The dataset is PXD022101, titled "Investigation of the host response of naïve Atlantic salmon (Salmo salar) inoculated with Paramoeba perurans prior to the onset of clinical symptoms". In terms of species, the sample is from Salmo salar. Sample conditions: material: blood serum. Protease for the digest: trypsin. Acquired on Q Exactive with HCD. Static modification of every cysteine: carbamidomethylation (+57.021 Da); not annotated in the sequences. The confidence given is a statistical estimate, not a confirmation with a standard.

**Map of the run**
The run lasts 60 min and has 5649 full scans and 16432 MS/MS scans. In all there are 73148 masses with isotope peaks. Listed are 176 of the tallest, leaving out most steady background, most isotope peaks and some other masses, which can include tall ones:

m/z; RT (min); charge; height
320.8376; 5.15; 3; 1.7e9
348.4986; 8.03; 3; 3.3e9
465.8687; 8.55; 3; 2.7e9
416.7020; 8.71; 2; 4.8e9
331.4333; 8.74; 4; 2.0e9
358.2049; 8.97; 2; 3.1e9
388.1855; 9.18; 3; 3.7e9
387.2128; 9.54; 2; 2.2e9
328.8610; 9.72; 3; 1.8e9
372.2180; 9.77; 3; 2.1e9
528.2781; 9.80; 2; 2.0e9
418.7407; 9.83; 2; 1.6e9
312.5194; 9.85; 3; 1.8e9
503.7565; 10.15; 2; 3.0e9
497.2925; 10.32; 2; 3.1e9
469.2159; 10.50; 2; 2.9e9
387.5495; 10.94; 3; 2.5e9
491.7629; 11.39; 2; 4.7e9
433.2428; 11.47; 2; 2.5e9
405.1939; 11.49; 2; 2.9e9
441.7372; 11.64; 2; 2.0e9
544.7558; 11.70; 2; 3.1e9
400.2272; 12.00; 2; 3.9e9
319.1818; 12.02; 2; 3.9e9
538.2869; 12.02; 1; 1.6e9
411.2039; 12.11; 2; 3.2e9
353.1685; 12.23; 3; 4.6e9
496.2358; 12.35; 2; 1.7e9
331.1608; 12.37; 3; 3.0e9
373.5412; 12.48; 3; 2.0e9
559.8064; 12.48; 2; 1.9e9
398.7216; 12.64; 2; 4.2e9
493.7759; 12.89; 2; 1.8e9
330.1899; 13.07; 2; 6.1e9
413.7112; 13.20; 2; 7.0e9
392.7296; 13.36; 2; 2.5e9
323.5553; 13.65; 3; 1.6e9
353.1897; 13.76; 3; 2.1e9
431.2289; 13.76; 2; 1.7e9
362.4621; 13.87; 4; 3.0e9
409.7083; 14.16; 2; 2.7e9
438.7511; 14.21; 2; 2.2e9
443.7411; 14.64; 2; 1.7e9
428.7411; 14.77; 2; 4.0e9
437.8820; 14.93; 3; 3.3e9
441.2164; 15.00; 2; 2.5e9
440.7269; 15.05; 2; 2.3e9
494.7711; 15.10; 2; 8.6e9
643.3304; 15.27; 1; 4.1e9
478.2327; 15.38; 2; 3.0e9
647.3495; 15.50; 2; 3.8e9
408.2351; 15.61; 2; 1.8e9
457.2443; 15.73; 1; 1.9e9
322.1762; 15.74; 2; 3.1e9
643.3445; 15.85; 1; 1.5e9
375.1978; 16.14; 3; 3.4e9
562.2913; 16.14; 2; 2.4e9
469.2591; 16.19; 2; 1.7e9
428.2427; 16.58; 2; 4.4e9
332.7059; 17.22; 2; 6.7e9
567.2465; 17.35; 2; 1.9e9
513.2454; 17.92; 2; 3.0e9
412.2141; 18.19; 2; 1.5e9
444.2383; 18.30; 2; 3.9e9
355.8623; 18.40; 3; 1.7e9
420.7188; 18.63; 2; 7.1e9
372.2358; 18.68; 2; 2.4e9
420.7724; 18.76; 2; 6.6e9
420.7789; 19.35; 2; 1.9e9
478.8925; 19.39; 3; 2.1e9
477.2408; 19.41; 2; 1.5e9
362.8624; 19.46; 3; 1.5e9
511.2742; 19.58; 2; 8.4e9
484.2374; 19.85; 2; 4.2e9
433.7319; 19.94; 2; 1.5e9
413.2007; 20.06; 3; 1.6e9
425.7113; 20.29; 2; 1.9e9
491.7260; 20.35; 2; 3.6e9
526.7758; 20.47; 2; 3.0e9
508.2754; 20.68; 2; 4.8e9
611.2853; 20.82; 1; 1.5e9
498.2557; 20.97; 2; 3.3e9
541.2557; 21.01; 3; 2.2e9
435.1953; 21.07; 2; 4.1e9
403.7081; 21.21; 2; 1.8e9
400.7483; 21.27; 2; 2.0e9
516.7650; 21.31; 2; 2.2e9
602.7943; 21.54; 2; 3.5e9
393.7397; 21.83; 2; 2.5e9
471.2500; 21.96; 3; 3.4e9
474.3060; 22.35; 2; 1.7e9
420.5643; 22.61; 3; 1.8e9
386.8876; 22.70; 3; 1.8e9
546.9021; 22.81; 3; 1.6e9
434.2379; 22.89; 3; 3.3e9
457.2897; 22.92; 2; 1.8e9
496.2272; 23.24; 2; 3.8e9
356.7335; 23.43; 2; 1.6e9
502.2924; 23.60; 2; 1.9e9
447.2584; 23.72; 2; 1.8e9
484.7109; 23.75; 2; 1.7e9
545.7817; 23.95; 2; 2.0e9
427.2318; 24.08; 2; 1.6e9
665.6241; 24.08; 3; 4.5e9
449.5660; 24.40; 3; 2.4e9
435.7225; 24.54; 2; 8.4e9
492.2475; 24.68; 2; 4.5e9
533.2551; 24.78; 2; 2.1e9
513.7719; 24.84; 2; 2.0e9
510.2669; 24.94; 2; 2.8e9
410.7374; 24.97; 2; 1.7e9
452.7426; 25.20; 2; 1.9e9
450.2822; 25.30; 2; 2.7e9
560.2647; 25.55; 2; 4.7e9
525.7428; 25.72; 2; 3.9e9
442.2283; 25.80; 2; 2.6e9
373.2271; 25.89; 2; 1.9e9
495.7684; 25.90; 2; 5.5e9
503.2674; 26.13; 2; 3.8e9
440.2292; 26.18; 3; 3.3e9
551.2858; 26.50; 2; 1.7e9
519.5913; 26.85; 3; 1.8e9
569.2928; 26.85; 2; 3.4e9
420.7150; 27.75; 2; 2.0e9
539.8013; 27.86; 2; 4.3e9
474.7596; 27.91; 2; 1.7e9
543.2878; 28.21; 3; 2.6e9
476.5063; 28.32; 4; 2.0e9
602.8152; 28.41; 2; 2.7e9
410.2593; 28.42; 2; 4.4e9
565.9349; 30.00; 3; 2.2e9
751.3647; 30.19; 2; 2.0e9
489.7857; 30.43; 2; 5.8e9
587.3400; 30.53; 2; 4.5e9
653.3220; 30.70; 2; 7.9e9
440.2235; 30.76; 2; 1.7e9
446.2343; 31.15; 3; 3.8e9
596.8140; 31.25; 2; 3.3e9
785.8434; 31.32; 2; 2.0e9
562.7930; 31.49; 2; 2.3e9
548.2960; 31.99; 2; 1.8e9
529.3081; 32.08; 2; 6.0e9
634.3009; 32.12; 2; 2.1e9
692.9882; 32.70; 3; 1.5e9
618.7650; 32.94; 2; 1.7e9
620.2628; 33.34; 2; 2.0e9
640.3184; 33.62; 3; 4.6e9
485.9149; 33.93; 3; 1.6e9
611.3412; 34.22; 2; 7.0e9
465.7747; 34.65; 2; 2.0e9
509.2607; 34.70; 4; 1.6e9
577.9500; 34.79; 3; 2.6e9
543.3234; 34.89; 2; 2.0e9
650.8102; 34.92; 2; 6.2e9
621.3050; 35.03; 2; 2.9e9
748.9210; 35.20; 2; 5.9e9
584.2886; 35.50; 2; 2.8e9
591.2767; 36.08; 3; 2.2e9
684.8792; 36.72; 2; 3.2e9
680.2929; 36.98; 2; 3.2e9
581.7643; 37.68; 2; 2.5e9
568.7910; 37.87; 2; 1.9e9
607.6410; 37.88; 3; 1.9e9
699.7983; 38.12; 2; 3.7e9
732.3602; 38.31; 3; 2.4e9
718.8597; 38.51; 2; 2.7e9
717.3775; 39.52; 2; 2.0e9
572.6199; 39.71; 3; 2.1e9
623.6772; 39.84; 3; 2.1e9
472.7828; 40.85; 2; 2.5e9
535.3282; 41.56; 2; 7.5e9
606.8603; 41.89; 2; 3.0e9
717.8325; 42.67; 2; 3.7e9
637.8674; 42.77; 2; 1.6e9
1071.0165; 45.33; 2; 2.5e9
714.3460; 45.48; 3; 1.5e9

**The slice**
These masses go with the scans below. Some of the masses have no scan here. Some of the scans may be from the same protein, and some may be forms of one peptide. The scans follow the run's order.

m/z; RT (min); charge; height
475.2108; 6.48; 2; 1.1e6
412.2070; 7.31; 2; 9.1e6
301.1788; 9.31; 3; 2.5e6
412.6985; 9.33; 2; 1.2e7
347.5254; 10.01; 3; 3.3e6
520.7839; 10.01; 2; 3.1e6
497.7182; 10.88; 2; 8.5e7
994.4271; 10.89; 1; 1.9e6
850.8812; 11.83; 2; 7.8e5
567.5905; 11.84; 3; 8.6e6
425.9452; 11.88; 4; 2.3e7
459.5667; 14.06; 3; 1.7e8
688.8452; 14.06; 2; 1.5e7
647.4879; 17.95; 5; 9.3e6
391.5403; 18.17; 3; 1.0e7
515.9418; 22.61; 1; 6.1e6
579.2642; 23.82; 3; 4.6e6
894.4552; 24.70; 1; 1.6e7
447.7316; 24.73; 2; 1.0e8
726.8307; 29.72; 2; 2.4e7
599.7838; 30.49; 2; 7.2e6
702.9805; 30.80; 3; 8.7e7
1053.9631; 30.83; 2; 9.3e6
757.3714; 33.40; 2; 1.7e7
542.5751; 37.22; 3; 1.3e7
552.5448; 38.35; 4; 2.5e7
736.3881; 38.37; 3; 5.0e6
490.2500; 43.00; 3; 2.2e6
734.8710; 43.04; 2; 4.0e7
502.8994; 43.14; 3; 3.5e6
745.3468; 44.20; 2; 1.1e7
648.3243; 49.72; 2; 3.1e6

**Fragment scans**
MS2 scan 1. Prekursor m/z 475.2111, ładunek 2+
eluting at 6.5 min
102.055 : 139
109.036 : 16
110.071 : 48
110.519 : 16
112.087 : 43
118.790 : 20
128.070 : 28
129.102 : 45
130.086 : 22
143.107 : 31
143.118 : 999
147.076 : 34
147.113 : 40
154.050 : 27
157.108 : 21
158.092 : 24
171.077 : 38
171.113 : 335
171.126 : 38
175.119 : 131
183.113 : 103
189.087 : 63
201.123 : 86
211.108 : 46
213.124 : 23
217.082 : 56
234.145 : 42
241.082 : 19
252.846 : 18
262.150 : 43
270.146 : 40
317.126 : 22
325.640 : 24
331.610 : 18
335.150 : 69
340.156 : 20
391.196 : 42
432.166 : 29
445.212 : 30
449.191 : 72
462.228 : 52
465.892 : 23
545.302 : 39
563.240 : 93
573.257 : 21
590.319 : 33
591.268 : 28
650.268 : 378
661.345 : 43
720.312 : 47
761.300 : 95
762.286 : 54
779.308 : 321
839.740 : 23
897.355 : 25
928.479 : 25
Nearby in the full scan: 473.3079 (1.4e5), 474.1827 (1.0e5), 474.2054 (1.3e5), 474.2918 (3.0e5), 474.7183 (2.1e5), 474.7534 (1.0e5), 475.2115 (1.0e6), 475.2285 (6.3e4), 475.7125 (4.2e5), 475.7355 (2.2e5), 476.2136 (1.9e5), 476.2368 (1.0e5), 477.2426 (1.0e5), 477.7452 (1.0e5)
Proposed peptide: GLESNNCR
Match probability: 99%
Lower-ranked matches: none found
From: Plasminogen (plg, A0A1S3S8H0)
Peak annotations:
102.055	imm(E)
112.087	imm(R-NH3)
143.118	a2+
157.108	y1-H2O+
158.092	y1-NH3+
171.113	b2+
175.119	y1+
189.087	internal-ES-CO
217.082	internal-ES
317.126	y5-NH3++
325.640	y5++
335.150	y2+
432.166	y3-NH3+
449.191	y3+
563.240	y4+
650.268	y5+
761.300	y6-H2O+
762.286	y6-NH3+
779.308	y6+

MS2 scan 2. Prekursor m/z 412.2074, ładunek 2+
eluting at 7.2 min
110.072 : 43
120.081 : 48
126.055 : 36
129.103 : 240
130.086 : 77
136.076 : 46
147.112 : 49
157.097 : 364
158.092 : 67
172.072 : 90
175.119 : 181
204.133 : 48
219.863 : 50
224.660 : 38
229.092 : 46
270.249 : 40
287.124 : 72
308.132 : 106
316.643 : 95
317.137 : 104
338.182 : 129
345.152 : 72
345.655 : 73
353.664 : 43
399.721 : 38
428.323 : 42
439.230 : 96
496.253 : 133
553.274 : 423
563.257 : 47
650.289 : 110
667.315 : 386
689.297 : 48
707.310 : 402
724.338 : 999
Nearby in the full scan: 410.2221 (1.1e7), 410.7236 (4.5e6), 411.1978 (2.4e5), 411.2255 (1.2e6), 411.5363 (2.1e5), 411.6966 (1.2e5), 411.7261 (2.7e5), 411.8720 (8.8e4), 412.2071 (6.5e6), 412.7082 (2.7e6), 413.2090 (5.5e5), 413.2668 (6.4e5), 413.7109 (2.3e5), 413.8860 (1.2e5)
Proposed peptide: VGNGGTYR
Match probability: 99%
Lower-ranked matches: none found
From: Plasminogen (plg, A0A1S3S8H0)
Peak annotations:
129.103	a2+
136.076	imm(Y)
157.097	b2+
158.092	y1-NH3+
172.072	internal-GN
175.119	y1+
229.092	internal-GNG
338.182	y2+
353.664	y7-H2O++
439.230	y3+
496.253	y4+
553.274	y5+
650.289	y6-NH3+
667.315	y6+
707.310	y7-NH3+
724.338	y7+

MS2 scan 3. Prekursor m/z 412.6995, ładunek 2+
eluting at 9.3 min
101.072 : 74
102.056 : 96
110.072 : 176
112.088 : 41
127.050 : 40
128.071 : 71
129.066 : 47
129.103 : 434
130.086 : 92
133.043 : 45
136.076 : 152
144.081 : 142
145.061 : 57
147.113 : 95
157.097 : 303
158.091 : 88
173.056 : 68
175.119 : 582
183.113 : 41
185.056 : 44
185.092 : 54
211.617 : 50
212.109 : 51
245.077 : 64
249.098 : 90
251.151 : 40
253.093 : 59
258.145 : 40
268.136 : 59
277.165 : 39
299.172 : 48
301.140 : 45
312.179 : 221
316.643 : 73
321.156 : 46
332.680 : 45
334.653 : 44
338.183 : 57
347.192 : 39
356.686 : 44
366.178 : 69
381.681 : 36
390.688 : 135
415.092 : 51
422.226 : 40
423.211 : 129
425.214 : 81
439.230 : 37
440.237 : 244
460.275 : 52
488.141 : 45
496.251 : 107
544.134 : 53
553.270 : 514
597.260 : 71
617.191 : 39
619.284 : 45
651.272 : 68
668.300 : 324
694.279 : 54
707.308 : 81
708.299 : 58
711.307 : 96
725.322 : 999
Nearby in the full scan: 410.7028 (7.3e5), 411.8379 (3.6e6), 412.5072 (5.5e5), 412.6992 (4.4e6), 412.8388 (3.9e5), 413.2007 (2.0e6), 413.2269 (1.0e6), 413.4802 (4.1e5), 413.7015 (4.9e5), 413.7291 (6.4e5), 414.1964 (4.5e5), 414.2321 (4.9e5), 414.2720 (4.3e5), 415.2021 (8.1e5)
Against scan 2, the neutral mass is about 0.98 Da heavier. The peaks in common include that scan's b2+, y1+, y2+, y3+, y4+ and y5+. Moved by the same mass: scan 2's y6+ to 668.300, y7+ to 725.322.
Proposed peptide: VGN[+0.9840]GGTYR
Match probability: 99%
Lower-ranked matches: none found
From: Plasminogen (plg, A0A1S3S8H0)
Peak annotations:
112.088	imm(R-NH3)
129.103	a2+
136.076	imm(Y)
145.061	internal-GN[+0.9840]-CO
157.097	b2+
158.091	y1-NH3+
173.056	internal-GN[+0.9840]
175.119	y1+
268.136	y5-H2O++
321.156	y2-NH3+
334.653	y6++
338.183	y2+
439.230	y3+
496.251	y4+
553.270	y5+
651.272	y6-NH3+
668.300	y6+
707.308	y7-H2O+
708.299	y7-NH3+
725.322	y7+

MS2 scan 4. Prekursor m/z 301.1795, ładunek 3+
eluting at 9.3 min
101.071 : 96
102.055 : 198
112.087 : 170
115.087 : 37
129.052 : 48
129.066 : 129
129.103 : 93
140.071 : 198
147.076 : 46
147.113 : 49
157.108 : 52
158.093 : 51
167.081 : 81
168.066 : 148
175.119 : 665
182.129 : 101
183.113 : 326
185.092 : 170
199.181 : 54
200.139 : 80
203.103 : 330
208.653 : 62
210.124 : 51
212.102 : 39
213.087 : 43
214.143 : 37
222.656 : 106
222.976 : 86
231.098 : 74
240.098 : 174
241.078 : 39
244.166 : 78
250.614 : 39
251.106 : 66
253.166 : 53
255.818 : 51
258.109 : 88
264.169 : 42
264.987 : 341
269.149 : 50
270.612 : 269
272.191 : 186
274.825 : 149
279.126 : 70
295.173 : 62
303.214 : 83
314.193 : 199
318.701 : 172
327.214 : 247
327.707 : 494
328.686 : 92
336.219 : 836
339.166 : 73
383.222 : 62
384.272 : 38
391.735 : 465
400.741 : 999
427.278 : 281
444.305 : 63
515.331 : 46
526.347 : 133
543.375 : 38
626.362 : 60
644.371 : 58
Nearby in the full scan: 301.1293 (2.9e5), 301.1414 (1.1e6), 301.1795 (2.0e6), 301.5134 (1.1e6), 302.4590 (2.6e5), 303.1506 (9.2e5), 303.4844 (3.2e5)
Proposed peptide: TEQVLRR
Match probability: 99%
Lower-ranked matches: none found
From: Plasminogen (plg, A0A1S3S8H0)
Peak annotations:
101.071	imm(Q)
102.055	imm(E)
112.087	imm(R-NH3)
157.108	y1-H2O+
158.093	y1-NH3+
175.119	y1+
203.103	a2+
213.087	b2-H2O+
214.143	y3-NH3++
222.656	y3++
231.098	b2+
240.098	internal-EQ-H2O
258.109	internal-EQ
272.191	y4++
295.173	prec-H2O+++
314.193	y2-NH3+
327.707	y5-NH3++
336.219	y5++
391.735	y6-H2O++
400.741	y6++
427.278	y3-NH3+
444.305	y3+
526.347	y4-NH3+
543.375	y4+

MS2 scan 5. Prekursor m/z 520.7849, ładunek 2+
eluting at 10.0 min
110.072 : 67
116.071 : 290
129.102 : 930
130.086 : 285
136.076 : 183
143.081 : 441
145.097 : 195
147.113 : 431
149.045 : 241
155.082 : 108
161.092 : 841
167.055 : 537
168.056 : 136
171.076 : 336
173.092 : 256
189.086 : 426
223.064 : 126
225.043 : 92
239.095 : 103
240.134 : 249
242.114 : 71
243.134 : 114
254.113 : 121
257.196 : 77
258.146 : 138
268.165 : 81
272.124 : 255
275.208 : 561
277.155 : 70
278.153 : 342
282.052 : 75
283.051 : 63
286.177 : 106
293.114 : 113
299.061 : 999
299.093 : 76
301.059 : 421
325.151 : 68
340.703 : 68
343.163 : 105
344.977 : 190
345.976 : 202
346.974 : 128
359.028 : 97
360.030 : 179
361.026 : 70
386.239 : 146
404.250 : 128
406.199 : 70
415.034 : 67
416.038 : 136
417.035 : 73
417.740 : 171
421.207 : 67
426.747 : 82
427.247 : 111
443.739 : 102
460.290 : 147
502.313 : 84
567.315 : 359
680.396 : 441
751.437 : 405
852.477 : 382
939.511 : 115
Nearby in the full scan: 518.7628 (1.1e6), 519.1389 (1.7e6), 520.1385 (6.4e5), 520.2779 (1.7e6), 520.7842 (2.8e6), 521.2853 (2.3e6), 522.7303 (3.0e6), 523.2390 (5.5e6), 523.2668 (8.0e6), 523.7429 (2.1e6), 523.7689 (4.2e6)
Proposed peptide: TSTALYEKK
Match probability: 99%
Lower-ranked matches: none found
From: Plasminogen (plg, A0A1S3S8H0)
Peak annotations:
129.102	y1-H2O+
130.086	y1-NH3+
136.076	imm(Y)
145.097	internal-TA-CO
147.113	y1+
155.082	internal-TA-H2O
161.092	a2+
171.076	b2-H2O+
173.092	internal-TA
189.086	b2+
240.134	internal-EK-H2O
257.196	y2-H2O+
258.146	internal-EK
268.165	internal-TAL-H2O
272.124	b3-H2O+
275.208	y2+
277.155	internal-LY
286.177	internal-TAL
293.114	internal-YE
340.703	y5++
343.163	b4-H2O+
386.239	y3-H2O+
404.250	y3+
406.199	internal-LYE
417.740	y7-H2O++
421.207	internal-YEK
426.747	y7++
567.315	y4+
680.396	y5+
751.437	y6+
852.477	y7+
939.511	y8+

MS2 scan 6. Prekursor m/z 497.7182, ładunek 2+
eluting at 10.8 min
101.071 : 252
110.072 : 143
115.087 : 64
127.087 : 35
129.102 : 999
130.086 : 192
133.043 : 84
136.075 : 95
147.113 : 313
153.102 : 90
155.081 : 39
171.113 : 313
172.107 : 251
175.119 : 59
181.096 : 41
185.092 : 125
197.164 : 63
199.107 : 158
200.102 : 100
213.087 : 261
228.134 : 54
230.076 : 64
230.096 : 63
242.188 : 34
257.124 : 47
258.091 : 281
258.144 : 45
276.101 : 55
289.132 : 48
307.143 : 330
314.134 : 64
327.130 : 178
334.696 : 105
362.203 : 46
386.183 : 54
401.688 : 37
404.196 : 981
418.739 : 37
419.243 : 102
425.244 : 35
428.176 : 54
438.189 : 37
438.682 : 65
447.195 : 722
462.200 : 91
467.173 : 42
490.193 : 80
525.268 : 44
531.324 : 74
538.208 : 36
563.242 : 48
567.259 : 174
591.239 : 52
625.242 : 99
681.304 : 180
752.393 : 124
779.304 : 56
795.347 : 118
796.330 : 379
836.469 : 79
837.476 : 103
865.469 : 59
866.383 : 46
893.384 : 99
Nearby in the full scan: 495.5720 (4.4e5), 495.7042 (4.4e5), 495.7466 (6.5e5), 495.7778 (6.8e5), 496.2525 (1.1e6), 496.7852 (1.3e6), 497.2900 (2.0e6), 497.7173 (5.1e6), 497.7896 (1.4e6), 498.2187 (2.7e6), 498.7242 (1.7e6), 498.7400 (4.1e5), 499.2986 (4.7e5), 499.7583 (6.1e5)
Proposed peptide: TPDNYPCK
Match probability: 99%
Lower-ranked matches: none found
From: Plasminogen (plg, A0A1S3S8H0)
Peak annotations:
129.102	y1-H2O+
130.086	y1-NH3+
133.043	imm(C(cam))
136.075	imm(Y)
147.113	y1+
171.113	a2+
181.096	b2-H2O+
185.092	internal-PD-CO
199.107	b2+
213.087	internal-PD
230.076	internal-DN
230.096	internal-PC-CO
258.091	internal-PC
289.132	y2-H2O+
307.143	y2+
314.134	b3+
327.130	internal-PDN
386.183	y3-H2O+
404.196	y3+
428.176	b4+
438.189	y7-H2O++
438.682	y7-NH3++
447.195	y7++
490.193	internal-PDNY
563.242	a5+
567.259	y4+
591.239	b5+
681.304	y5+
779.304	y6-NH3+
796.330	y6+
893.384	y7+

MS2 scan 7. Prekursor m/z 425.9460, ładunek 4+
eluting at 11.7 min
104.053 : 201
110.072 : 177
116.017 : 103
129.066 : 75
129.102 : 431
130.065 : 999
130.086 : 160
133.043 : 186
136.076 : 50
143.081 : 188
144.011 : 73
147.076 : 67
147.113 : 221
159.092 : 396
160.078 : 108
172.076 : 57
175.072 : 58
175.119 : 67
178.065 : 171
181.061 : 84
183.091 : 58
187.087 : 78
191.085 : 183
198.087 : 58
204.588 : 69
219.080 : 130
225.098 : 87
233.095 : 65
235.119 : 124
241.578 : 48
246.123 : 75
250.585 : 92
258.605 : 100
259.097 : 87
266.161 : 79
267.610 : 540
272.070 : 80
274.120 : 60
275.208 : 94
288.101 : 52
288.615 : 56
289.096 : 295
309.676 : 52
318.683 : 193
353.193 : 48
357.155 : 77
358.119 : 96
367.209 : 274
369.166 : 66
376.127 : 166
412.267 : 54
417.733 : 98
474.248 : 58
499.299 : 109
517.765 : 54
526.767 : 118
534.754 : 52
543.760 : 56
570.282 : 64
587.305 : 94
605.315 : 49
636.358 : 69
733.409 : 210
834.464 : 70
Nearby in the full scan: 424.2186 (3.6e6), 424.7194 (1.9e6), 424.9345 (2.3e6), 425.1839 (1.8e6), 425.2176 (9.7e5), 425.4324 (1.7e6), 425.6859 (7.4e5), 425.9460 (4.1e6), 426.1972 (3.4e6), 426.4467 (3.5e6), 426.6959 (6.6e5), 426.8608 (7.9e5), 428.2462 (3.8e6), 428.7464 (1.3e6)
Proposed peptide: CQSWSSMTPHSHKK
Match probability: 99%
Lower-ranked matches: none found
From: Plasminogen (plg, A0A1S3S8H0)
Peak annotations:
104.053	imm(M)
110.072	imm(H)
129.102	y1-H2O+
130.086	y1-NH3+
133.043	a1+
147.076	internal-SS-CO
147.113	y1+
159.092	imm(W)
175.072	internal-SS
191.085	internal-SM-CO
219.080	internal-SM
225.098	internal-HS
233.095	internal-MT
235.119	internal-PH
246.123	internal-SW-CO
266.161	internal-HK
272.070	b2-NH3+
274.120	internal-SW
275.208	y2+
289.096	b2+
309.676	y5-H2O++
318.683	y5++
353.193	internal-SHK
358.119	b3-H2O+
367.209	y6++
376.127	b3+
412.267	y3+
417.733	y7++
474.248	y8-H2O++
499.299	y4+
517.765	y9-H2O++
526.767	y9++
570.282	y10++
587.305	internal-PHSHK
636.358	y5+
733.409	y6+
834.464	y7+

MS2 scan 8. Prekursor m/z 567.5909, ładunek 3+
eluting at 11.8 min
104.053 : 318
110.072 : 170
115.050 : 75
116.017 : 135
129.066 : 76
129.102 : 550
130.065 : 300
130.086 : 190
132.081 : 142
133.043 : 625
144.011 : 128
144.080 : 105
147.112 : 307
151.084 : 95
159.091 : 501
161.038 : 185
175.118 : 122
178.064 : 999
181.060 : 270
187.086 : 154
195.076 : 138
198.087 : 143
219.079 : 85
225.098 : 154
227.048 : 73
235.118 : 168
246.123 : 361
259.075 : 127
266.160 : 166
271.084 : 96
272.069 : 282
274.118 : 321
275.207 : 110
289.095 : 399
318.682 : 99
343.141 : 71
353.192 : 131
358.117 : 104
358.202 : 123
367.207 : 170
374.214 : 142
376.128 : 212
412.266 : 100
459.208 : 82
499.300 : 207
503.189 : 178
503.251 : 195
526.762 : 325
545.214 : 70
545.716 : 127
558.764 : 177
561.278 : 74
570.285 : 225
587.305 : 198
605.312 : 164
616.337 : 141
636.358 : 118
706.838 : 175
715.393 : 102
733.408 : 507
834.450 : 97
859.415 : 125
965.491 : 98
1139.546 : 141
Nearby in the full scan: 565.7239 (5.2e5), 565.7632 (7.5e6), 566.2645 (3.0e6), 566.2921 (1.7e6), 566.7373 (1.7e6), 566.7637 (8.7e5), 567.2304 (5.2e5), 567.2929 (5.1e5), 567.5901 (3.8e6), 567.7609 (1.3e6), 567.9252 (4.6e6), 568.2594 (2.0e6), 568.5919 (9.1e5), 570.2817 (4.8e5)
The same neutral mass as scan 7, in a different charge state and at about the same time. Recurring here: scan 7's y4+, y5+, y5++, y6+, y6++, y7+, y9++ and y10++.
Proposed peptide: CQSWSSMTPHSHKK
Match probability: 99%
Lower-ranked matches: none found
From: Plasminogen (plg, A0A1S3S8H0)
Peak annotations:
104.053	imm(M)
110.072	imm(H)
129.102	y1-H2O+
130.086	y1-NH3+
133.043	a1+
147.112	y1+
159.091	imm(W)
219.079	internal-SM
225.098	internal-HS
235.118	internal-PH
246.123	internal-SW-CO
266.160	internal-HK
271.084	b2-H2O+
272.069	b2-NH3+
274.118	internal-SW
275.207	y2+
289.095	b2+
318.682	y5++
353.192	internal-SHK
358.117	b3-H2O+
358.202	y6-H2O++
367.207	y6++
376.128	b3+
412.266	y3+
459.208	internal-PHSH
499.300	y4+
526.762	y9++
561.278	y10-H2O++
570.285	y10++
587.305	internal-PHSHK
636.358	y5+
706.838	y12++
715.393	y6-H2O+
733.408	y6+
834.450	y7+
965.491	y8+

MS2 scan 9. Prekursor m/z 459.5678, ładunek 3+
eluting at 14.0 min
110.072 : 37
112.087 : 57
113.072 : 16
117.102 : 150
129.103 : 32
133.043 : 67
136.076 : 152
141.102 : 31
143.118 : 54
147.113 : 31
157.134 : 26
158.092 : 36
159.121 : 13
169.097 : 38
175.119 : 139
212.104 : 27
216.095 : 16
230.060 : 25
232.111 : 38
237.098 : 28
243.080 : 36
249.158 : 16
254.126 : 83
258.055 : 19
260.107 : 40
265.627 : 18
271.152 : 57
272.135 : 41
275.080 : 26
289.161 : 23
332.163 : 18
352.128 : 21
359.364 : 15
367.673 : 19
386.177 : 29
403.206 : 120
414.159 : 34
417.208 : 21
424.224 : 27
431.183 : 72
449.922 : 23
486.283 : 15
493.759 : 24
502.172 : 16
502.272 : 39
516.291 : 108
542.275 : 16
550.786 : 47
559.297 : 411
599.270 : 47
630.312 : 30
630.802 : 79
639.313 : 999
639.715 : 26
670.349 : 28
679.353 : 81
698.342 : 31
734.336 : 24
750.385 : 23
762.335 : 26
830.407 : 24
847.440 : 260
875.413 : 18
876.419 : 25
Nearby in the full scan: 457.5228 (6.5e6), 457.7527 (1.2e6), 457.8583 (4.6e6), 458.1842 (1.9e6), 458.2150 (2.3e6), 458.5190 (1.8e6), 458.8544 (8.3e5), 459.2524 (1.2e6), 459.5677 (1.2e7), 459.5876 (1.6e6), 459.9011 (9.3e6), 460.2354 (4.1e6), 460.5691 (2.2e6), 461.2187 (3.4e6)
Proposed peptide: VCNRPAYLNNR
Match probability: 99%
Lower-ranked matches: none found
From: Plasminogen (plg, A0A1S3S8H0)
Peak annotations:
112.087	imm(R-NH3)
133.043	imm(C(cam))
136.076	imm(Y)
141.102	internal-PA-CO
158.092	y1-NH3+
169.097	internal-PA
175.119	y1+
232.111	a2+
260.107	b2+
265.627	b4++
271.152	y2-H2O+
272.135	y2-NH3+
275.080	internal-CN
289.161	y2+
332.163	internal-PAY
386.177	y3-NH3+
403.206	y3+
424.224	y7++
431.183	internal-CNR
493.759	y8-NH3++
502.272	y8++
516.291	y4+
550.786	y9-NH3++
559.297	y9++
630.802	y10-NH3++
639.313	y10++
670.349	a6+
679.353	y5+
698.342	b6+
750.385	y6+
830.407	y7-NH3+
847.440	y7+

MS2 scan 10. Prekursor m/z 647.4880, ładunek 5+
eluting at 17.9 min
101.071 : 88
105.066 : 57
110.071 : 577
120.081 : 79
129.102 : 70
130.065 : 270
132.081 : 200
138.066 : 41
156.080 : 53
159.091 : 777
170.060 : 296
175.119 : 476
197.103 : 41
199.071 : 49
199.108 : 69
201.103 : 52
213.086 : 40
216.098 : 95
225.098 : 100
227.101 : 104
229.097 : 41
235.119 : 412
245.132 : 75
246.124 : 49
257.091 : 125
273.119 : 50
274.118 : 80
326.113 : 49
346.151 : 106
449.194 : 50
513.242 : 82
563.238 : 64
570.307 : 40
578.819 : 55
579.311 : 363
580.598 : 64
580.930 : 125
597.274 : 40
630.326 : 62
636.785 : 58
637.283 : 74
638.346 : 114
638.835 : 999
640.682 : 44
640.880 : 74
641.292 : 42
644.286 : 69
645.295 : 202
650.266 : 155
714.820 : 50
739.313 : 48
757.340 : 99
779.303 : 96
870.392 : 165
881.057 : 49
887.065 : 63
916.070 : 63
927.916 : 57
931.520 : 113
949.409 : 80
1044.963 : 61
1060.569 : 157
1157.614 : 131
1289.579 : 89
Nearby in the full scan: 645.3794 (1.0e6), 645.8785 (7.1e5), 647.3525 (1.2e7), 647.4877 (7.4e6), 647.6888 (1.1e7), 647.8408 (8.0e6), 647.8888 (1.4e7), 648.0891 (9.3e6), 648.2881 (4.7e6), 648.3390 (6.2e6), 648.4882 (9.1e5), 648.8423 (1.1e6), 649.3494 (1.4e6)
Relative to scan 1, the neutral mass is about 2284.00 Da heavier. The peaks in common include scan 1's y1+, y3+, y4+, y5+ and y6+.
Proposed peptide: WSSQSPHQHASFNPESHPDKGLESNNCR
Match probability: 90%
Lower-ranked matches: none found
From: Plasminogen (plg, A0A1S3S8H0)
Peak annotations:
101.071	imm(Q)
110.071	imm(H)
120.081	imm(F)
159.091	imm(W)
175.119	y1+
225.098	y3++
246.124	a2+
274.118	b2+
449.194	y3+
563.238	y4+
580.598	y15+++
580.930	y15+++ M+1
636.785	y11-NH3++
637.283	y11-NH3++ M+1
645.295	y11++
650.266	y5+
739.313	b13-NH3++
757.340	y13++
779.303	y6+
870.392	y15++
949.409	y8+
1289.579	y11+

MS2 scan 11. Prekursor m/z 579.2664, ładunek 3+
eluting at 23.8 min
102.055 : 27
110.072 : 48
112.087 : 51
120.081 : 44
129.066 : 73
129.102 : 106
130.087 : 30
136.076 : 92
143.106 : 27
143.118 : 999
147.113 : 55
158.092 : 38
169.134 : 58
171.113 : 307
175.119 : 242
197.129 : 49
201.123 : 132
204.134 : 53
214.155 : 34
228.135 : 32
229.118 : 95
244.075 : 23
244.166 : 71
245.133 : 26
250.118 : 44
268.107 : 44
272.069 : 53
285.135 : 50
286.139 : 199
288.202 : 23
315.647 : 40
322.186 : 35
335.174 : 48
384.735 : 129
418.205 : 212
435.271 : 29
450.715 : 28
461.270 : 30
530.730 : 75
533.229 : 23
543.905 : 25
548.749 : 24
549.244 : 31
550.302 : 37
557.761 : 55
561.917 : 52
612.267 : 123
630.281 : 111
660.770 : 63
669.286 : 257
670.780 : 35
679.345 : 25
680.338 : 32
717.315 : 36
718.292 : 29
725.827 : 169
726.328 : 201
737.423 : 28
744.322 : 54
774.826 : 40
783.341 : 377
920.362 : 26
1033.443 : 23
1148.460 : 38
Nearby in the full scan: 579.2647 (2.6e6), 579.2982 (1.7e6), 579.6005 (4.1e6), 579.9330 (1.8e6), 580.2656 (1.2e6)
Proposed peptide: GLDLNYCRNPDNER
Match probability: 99%
Lower-ranked matches: none found
From: Plasminogen (plg, A0A1S3S8H0)
Peak annotations:
102.055	imm(E)
112.087	imm(R-NH3)
136.076	imm(Y)
143.118	a2+
158.092	y1-NH3+
171.113	b2+
175.119	y1+
201.123	internal-LD-CO
228.135	internal-LN
229.118	internal-LD
286.139	b3+
315.647	y5++
418.205	y3+
450.715	y7++
530.730	y8++
533.229	y4+
612.267	y9++
630.281	y5+
660.770	y10-NH3++
669.286	y10++
717.315	y11-NH3++
725.827	y11++
726.328	y11++ M+1
744.322	y6+
774.826	y12-NH3++
783.341	y12++

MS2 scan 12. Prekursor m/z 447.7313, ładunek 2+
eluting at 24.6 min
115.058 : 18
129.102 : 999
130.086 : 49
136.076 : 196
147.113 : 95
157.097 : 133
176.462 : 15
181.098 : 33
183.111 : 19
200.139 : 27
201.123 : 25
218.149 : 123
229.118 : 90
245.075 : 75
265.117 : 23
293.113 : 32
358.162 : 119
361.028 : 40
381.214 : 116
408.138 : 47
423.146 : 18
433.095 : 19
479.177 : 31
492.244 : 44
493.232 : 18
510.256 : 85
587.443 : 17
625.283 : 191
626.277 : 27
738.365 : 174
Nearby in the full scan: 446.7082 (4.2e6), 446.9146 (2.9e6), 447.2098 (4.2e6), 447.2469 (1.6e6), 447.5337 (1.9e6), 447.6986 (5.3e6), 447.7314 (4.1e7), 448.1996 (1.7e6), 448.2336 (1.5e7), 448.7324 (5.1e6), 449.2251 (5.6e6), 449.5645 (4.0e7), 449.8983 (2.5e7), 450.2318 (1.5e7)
Proposed peptide: GVLDEYAK
Match probability: 99%
Lower-ranked matches: none found
From: Plasminogen (plg, A0A1S3S8H0)
Peak annotations:
129.102	a2+
130.086	y1-NH3+
136.076	imm(Y)
147.113	y1+
157.097	b2+
200.139	y2-H2O+
201.123	y2-NH3+
218.149	y2+
229.118	internal-LD
245.075	internal-DE
265.117	internal-EY-CO
293.113	internal-EY
358.162	internal-LDE
381.214	y3+
408.138	internal-DEY
479.177	internal-DEYA
492.244	y4-H2O+
493.232	y4-NH3+
510.256	y4+
625.283	y5+
738.365	y6+

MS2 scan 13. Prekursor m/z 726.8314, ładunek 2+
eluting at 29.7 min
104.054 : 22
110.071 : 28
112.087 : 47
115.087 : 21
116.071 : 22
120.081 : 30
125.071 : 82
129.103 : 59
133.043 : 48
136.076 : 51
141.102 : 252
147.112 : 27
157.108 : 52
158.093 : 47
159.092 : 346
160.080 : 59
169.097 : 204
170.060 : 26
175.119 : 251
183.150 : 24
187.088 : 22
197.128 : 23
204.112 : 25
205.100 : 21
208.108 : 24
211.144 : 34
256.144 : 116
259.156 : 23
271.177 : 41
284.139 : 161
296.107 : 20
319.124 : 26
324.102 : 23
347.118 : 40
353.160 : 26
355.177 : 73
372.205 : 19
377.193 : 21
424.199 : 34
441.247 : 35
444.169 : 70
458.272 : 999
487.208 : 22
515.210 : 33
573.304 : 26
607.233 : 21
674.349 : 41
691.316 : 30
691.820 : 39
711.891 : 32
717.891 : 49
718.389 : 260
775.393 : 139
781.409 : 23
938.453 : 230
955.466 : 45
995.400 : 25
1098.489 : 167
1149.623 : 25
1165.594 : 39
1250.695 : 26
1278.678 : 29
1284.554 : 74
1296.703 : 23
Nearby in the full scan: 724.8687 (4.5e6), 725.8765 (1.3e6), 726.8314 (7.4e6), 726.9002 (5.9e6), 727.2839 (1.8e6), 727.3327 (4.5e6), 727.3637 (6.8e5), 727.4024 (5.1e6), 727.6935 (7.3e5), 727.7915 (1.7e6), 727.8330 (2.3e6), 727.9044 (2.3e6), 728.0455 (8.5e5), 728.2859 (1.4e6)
Proposed peptide: APWCYTTDPSVR
Match probability: 99%
Lower-ranked matches: none found
From: Plasminogen (plg, A0A1S3S8H0)
Peak annotations:
112.087	imm(R-NH3)
133.043	imm(C(cam))
136.076	imm(Y)
141.102	a2+
157.108	y1-H2O+
158.093	y1-NH3+
159.092	imm(W)
169.097	b2+
175.119	y1+
256.144	internal-PW-CO
284.139	internal-PW
296.107	internal-CY-CO
319.124	internal-WC-CO
324.102	internal-CY
347.118	internal-WC
355.177	b3+
441.247	y4-NH3+
444.169	internal-PWC
458.272	y4+
515.210	b4+
573.304	y5+
607.233	internal-PWCY
674.349	y6+
691.316	y11++
691.820	y11++ M+1
775.393	y7+
938.453	y8+
995.400	b8+
1098.489	y9+
1284.554	y10+

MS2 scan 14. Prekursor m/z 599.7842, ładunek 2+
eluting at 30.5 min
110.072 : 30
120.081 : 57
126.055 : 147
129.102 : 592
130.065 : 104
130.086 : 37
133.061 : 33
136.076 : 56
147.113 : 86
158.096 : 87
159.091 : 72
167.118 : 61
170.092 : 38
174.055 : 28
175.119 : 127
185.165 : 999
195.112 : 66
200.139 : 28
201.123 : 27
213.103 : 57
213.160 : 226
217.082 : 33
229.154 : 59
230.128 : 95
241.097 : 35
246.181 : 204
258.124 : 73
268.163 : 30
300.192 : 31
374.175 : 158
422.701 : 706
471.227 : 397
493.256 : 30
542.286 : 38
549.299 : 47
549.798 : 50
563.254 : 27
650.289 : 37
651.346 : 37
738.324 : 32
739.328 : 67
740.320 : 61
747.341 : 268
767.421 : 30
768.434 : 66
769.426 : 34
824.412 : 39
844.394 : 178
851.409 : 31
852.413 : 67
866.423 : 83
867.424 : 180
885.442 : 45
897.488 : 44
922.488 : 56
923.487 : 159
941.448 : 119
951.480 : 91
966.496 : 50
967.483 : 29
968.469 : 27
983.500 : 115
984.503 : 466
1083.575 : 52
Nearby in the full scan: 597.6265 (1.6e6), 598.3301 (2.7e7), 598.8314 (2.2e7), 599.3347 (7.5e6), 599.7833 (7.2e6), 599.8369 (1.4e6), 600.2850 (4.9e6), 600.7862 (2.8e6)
Proposed peptide: WAPPPSWSDR
Match probability: 99%
Lower-ranked matches: none found
From: Interleukin-27 subunit beta (ebi3, A0A1S3MRX5)
Peak annotations:
159.091	imm(W)
175.119	y1+
230.128	a2+
258.124	b2+
374.175	y6++
422.701	y7++
471.227	y8++
563.254	y4+
650.289	y5+
747.341	y6+
844.394	y7+
941.448	y8+

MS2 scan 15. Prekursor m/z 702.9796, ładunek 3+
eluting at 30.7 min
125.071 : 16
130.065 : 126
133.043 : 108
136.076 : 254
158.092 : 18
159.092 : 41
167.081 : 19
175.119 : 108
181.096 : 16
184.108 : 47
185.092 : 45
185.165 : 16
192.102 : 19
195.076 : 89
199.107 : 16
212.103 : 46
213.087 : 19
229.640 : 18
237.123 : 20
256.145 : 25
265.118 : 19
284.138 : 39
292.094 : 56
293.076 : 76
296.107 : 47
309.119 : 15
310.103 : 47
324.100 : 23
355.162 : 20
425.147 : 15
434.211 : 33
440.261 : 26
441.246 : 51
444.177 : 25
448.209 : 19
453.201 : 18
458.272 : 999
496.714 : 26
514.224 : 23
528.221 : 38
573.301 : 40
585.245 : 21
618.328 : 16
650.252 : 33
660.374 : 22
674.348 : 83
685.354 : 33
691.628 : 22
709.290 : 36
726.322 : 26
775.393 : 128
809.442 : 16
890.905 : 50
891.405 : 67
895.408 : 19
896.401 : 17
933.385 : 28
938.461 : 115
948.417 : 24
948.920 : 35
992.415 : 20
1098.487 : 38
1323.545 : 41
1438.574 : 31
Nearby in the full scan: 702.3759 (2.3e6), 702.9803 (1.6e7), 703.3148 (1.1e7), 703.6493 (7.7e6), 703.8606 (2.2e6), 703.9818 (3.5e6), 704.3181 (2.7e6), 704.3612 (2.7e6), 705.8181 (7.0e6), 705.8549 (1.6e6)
Relative to scan 13, this peptide measures about 654.27 Da heavier. Recurring here: that scan's y1+, y4+, y5+, y6+, y7+, y8+ and y9+.
Proposed peptide: NPDGDRAPWCYTTDPSVR
Match probability: 99%
Lower-ranked matches: none found
From: Plasminogen (plg, A0A1S3S8H0)
Peak annotations:
133.043	imm(C(cam))
136.076	imm(Y)
158.092	y1-NH3+
159.092	imm(W)
167.081	internal-PS-H2O
175.119	y1+
184.108	a2+
185.092	internal-PS
195.076	b2-NH3+
212.103	b2+
213.087	internal-PD
229.640	y4++
237.123	internal-YT-CO
256.145	internal-PW-CO
265.118	internal-YT
284.138	internal-PW
296.107	internal-CY-CO
309.119	b3-H2O+
310.103	b3-NH3+
324.100	internal-CY
425.147	internal-CYT
440.261	y4-H2O+
441.246	y4-NH3+
458.272	y4+
496.714	b9-NH3++
573.301	y5+
585.245	b10++
674.348	y6+
709.290	b7-NH3+
726.322	b7+
775.393	y7+
890.905	y15++
891.405	y15++ M+1
938.461	y8+
948.417	y16++
948.920	y16++ M+1
992.415	b9-NH3+
1098.487	y9+

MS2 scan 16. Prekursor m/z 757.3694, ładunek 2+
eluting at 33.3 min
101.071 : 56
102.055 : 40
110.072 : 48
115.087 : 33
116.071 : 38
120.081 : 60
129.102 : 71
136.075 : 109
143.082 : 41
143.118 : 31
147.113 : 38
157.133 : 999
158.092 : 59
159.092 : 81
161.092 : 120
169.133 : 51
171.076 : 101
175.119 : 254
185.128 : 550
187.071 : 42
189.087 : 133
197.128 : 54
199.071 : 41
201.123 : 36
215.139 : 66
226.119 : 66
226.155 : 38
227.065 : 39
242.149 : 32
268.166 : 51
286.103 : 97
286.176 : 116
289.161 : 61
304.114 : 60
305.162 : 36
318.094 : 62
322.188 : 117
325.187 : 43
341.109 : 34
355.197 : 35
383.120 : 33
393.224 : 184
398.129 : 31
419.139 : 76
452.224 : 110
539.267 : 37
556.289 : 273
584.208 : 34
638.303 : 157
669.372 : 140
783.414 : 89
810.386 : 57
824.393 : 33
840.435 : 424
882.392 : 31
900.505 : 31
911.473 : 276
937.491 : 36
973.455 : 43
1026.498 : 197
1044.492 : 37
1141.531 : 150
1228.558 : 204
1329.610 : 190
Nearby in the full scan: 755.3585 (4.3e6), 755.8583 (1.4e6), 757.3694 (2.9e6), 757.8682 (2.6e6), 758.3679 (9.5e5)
Proposed peptide: no reliable match

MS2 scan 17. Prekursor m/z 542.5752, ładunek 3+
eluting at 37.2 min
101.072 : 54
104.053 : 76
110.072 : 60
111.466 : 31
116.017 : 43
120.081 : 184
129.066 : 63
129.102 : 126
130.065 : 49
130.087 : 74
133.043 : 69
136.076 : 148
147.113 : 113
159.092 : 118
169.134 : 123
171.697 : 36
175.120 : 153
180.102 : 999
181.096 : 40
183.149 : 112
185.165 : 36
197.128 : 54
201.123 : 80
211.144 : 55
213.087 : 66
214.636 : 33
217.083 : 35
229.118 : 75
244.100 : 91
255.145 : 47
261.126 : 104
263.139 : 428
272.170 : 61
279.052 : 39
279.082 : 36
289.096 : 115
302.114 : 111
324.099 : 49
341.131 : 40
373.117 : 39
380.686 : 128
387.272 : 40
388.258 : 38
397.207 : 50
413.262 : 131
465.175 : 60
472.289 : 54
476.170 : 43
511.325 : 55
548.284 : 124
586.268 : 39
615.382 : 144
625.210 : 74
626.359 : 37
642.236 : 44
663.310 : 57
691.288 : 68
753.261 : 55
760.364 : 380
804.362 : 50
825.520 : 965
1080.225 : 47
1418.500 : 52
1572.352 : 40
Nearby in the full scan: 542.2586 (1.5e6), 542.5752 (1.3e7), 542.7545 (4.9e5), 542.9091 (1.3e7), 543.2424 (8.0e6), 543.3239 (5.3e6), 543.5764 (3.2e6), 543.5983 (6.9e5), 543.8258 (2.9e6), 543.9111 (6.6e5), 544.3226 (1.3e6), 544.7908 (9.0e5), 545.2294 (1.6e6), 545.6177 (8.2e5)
Proposed peptide: WDYCQIPDCAGLK
Match probability: 99%
Lower-ranked matches: none found
From: Plasminogen (plg, A0A1S3S8H0)
Peak annotations:
101.072	imm(Q)
129.102	y1-H2O+
130.087	y1-NH3+
133.043	imm(C(cam))
136.076	imm(Y)
147.113	y1+
159.092	imm(W)
289.096	internal-CAG
302.114	b2+
373.117	internal-PDC
380.686	y7++
388.258	y4+
465.175	b3+
548.284	y5+
625.210	b4+
663.310	y6+
753.261	b5+
760.364	y7+

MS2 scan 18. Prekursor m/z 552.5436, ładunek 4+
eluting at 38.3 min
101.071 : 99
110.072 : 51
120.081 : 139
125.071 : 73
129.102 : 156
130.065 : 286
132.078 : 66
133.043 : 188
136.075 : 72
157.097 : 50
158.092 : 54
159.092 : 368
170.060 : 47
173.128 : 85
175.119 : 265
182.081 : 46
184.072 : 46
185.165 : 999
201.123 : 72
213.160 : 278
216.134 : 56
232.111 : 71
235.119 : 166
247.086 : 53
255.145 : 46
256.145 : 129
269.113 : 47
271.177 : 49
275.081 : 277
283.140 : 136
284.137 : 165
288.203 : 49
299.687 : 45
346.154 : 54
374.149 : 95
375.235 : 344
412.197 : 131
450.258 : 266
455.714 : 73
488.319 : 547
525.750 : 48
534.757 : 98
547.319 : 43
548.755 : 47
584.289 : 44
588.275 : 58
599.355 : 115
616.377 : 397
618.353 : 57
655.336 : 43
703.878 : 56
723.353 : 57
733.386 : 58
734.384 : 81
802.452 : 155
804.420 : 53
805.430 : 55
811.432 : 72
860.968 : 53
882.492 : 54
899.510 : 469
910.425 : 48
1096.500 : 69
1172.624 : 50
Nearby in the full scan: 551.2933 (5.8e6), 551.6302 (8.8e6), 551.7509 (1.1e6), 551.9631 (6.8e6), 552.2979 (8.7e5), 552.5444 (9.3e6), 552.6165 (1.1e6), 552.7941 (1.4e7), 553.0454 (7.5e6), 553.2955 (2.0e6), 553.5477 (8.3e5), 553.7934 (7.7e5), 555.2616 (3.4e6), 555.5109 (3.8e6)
Proposed peptide: IVGGCVSKPHSWPWQISLR
Match probability: 99%
Lower-ranked matches: none found
From: Plasminogen (plg, A0A1S3S8H0)
Peak annotations:
101.071	imm(Q)
110.072	imm(H)
129.102	internal-VG-CO
133.043	imm(C(cam))
157.097	internal-VG
158.092	y1-NH3+
159.092	imm(W)
173.128	internal-IS-CO
175.119	y1+
185.165	a2+
201.123	internal-IS
213.160	b2+
216.134	internal-SK
235.119	internal-PH
256.145	internal-WP-CO
271.177	y2-NH3+
275.081	internal-GGC
284.137	internal-WP
288.203	y2+
299.687	y5-H2O++
374.149	internal-VGGC
375.235	y3+
412.197	internal-PWQ
450.258	y7++
488.319	y4+
599.355	y5-NH3+
616.377	y5+
802.452	y6+
811.432	y13++
860.968	y14++
899.510	y7+
1172.624	y9+

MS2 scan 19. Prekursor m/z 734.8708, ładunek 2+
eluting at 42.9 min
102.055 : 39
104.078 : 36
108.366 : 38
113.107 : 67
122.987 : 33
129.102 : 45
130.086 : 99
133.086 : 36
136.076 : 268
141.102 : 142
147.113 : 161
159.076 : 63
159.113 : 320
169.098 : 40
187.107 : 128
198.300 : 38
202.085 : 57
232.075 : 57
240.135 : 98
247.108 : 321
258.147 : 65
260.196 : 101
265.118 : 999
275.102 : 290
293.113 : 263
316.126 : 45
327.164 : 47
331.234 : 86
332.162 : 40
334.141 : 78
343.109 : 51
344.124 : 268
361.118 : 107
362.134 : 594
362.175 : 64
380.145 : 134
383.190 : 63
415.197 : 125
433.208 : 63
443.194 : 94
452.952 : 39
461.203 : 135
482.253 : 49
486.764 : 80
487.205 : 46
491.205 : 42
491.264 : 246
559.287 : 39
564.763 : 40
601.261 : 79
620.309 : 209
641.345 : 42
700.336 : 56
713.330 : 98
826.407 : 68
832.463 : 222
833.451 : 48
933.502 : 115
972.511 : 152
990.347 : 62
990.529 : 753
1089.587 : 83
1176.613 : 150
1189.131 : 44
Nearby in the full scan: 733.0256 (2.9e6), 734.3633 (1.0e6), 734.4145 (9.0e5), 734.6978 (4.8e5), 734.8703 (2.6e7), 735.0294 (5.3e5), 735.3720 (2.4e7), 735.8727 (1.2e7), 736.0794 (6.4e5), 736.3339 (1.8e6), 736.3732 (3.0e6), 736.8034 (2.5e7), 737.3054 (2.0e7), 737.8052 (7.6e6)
Proposed peptide: EYSVGTVLECAIK
Match probability: 99%
Lower-ranked matches: none found
From: Plasminogen (plg, A0A1S3S8H0)
Peak annotations:
102.055	a1+
129.102	y1-H2O+
130.086	y1-NH3+
136.076	imm(Y)
147.113	y1+
159.076	internal-GT
159.113	internal-SV-CO
169.098	internal-SV-H2O
187.107	internal-SV
232.075	internal-CA
240.135	internal-VGT-H2O
258.147	internal-VGT
260.196	y2+
265.118	a2+
275.102	b2-H2O+
293.113	b2+
331.234	y3+
343.109	internal-ECA-H2O
361.118	internal-ECA
362.134	b3-H2O+
380.145	b3+
461.203	b4-H2O+
486.764	y9-H2O++
491.264	y4+
620.309	y5+
832.463	y7+
933.502	y8+
972.511	y9-H2O+
990.529	y9+
1089.587	y10+
1176.613	y11+

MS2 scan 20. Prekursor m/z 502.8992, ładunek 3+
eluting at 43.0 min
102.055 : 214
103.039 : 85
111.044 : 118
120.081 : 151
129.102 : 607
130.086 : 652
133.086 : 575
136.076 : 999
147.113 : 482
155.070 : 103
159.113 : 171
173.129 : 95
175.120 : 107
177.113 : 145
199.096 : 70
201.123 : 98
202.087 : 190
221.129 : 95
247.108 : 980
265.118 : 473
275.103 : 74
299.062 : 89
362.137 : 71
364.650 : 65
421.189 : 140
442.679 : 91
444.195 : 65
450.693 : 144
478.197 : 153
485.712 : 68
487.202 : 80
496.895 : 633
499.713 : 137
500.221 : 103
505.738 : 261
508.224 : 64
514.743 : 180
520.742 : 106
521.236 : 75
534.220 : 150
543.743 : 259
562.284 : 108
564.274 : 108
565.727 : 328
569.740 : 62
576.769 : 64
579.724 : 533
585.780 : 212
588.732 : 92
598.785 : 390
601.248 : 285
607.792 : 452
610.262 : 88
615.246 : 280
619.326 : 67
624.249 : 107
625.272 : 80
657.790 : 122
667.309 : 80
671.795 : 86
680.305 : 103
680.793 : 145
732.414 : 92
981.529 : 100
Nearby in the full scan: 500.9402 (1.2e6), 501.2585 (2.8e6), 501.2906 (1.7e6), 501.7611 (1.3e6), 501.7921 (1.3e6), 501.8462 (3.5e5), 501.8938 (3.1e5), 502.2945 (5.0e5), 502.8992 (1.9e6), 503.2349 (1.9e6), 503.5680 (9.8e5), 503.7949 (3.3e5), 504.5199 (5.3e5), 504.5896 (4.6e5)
Proposed peptide: EYSVGTVLECAIK + a calcium ion in place of two protons (+37.947 Da) (site open)
Match probability: 40%
Lower-ranked matches: something else (prob. 60%)
From: Plasminogen (plg, A0A1S3S8H0), if the peptide is right
Peak annotations:
102.055	a1+
129.102	y1-H2O+
130.086	y1-NH3+
136.076	imm(Y)
147.113	y1+
265.118	a2+
275.103	b2-H2O+
362.137	b3-H2O+
496.895	prec-H2O+++
505.738	y9-H2O++
514.743	y9++
564.274	y10++
598.785	y11-H2O++
607.792	y11++
680.305	y12-H2O++

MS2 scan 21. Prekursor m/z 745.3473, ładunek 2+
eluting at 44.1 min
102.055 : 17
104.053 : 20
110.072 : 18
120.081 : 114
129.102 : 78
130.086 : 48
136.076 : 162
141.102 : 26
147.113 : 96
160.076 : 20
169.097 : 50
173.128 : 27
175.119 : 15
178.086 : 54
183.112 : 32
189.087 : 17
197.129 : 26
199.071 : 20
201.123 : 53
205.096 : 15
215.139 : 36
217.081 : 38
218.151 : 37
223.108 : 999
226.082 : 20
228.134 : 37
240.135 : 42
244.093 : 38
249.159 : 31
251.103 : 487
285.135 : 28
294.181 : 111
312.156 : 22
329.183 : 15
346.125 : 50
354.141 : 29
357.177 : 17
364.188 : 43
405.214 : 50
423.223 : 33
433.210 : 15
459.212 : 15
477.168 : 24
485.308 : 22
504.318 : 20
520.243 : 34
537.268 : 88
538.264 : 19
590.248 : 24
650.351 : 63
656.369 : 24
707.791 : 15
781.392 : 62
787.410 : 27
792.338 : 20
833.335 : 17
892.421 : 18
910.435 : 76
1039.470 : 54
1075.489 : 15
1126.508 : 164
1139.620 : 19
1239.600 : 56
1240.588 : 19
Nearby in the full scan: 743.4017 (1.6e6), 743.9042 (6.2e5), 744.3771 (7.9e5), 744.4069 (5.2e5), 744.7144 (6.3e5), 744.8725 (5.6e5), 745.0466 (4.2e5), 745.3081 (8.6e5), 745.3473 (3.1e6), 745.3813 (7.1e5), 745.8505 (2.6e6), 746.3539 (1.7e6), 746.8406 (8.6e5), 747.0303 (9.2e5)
Proposed peptide: SYLSEEMLNEFK
Match probability: 99%
Lower-ranked matches: none found
From: Troponin C, skeletal muscle (TNNC2, B9EP57)
Peak annotations:
102.055	imm(E)
104.053	imm(M)
120.081	imm(F)
129.102	y1-H2O+
130.086	y1-NH3+
136.076	imm(Y)
147.113	y1+
173.128	internal-LS-CO
183.112	internal-LS-H2O
189.087	internal-SE-CO
199.071	internal-SE-H2O
201.123	internal-LS
217.081	internal-SE
223.108	a2+
226.082	internal-NE-H2O
228.134	internal-LN
244.093	internal-NE
251.103	b2+
294.181	y2+
346.125	internal-SEE
357.177	internal-LNE
364.188	b3+
405.214	y3-H2O+
423.223	y3+
433.210	b4-H2O+
459.212	internal-LSEE
477.168	internal-SEEM
520.243	y8++
537.268	y4+
650.351	y5+
781.392	y6+
892.421	y7-H2O+
910.435	y7+
1039.470	y8+
1126.508	y9+
1239.600	y10+

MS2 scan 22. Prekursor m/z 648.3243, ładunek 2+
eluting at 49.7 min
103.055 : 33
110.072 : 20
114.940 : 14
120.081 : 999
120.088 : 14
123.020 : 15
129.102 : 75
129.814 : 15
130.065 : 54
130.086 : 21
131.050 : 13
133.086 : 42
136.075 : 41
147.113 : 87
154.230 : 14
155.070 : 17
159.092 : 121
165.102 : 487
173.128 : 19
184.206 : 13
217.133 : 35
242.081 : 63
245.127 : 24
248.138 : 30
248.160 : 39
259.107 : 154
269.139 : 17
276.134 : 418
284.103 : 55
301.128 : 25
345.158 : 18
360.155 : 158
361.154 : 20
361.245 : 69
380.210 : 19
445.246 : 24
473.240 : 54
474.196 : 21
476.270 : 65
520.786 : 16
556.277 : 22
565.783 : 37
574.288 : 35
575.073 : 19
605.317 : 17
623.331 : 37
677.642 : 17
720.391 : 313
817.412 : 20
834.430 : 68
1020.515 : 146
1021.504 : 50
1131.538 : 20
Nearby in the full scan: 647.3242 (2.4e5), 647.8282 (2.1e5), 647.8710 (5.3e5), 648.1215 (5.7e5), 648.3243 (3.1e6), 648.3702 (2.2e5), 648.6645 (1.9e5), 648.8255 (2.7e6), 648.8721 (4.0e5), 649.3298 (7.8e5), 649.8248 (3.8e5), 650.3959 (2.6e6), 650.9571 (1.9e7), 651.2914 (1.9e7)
Proposed peptide: FQWNPFDLTK
Match probability: 99%
Lower-ranked matches: none found
From: Catalase (LOC106586175, A0ABM3DS68)
Peak annotations:
120.081	imm(F)
129.102	y1-H2O+
130.086	y1-NH3+
147.113	y1+
159.092	imm(W)
217.133	internal-PF-CO
245.127	internal-PF
248.138	a2+
248.160	y2+
259.107	b2-NH3+
276.134	b2+
301.128	internal-WN
360.155	internal-PFD
361.245	y3+
473.240	internal-PFDL
474.196	internal-NPFD
476.270	y4+
565.783	y9-H2O++
574.288	internal-PFDLT
623.331	y5+
720.391	y6+
817.412	y7-NH3+
834.430	y7+
1020.515	y8+

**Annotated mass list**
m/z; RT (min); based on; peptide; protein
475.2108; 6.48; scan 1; GLESNNCR; plg
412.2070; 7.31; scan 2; VGNGGTYR; plg
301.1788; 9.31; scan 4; TEQVLRR; plg
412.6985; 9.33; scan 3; VGN[+0.9840]GGTYR; plg
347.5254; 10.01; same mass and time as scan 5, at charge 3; TSTALYEKK; plg
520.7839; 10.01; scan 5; TSTALYEKK; plg
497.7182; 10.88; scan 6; TPDNYPCK; plg
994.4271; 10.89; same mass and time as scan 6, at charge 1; TPDNYPCK; plg
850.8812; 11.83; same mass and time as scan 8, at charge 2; CQSWSSMTPHSHKK; plg
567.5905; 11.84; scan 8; CQSWSSMTPHSHKK; plg
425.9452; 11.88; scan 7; CQSWSSMTPHSHKK; plg
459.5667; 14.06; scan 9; VCNRPAYLNNR; plg
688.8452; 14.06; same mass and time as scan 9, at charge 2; VCNRPAYLNNR; plg
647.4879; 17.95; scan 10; WSSQSPHQHASFNPESHPDKGLESNNCR; plg
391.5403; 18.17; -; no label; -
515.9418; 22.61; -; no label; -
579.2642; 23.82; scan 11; GLDLNYCRNPDNER; plg
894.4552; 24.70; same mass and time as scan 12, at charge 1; GVLDEYAK; plg
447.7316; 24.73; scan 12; GVLDEYAK; plg
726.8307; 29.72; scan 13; APWCYTTDPSVR; plg
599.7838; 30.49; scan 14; WAPPPSWSDR; ebi3
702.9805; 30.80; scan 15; NPDGDRAPWCYTTDPSVR; plg
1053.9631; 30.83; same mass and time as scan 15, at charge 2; NPDGDRAPWCYTTDPSVR; plg
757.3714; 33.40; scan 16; no label; -
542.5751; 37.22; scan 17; WDYCQIPDCAGLK; plg
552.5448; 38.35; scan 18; IVGGCVSKPHSWPWQISLR; plg
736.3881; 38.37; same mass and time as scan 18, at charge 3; IVGGCVSKPHSWPWQISLR; plg
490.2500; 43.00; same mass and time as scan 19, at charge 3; EYSVGTVLECAIK; plg
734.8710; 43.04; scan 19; EYSVGTVLECAIK; plg
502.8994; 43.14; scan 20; EYSVGTVLECAIK and a calcium ion in place of two protons (+37.947 Da), position not fixed by the fragments (only a guess); plg, if the peptide is right
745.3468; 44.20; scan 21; SYLSEEMLNEFK; TNNC2
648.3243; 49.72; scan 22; FQWNPFDLTK; Catalase (A0ABM3DS68)

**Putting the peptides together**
- Scans 1, 2, 3, 4, 5, 6, 7, 8, 9, 10, 11, 12, 13, 15, 17, 18 and 19: 15 peptides of Plasminogen (plg, A0A1S3S8H0). These scans cover residues 19-26, 39-51, 81-96, 309-330, 390-403, 420-437, 479-486, 501-528, 548-560, 575-593 and 722-732 of its 805 residues. Scan 20 may belong here too.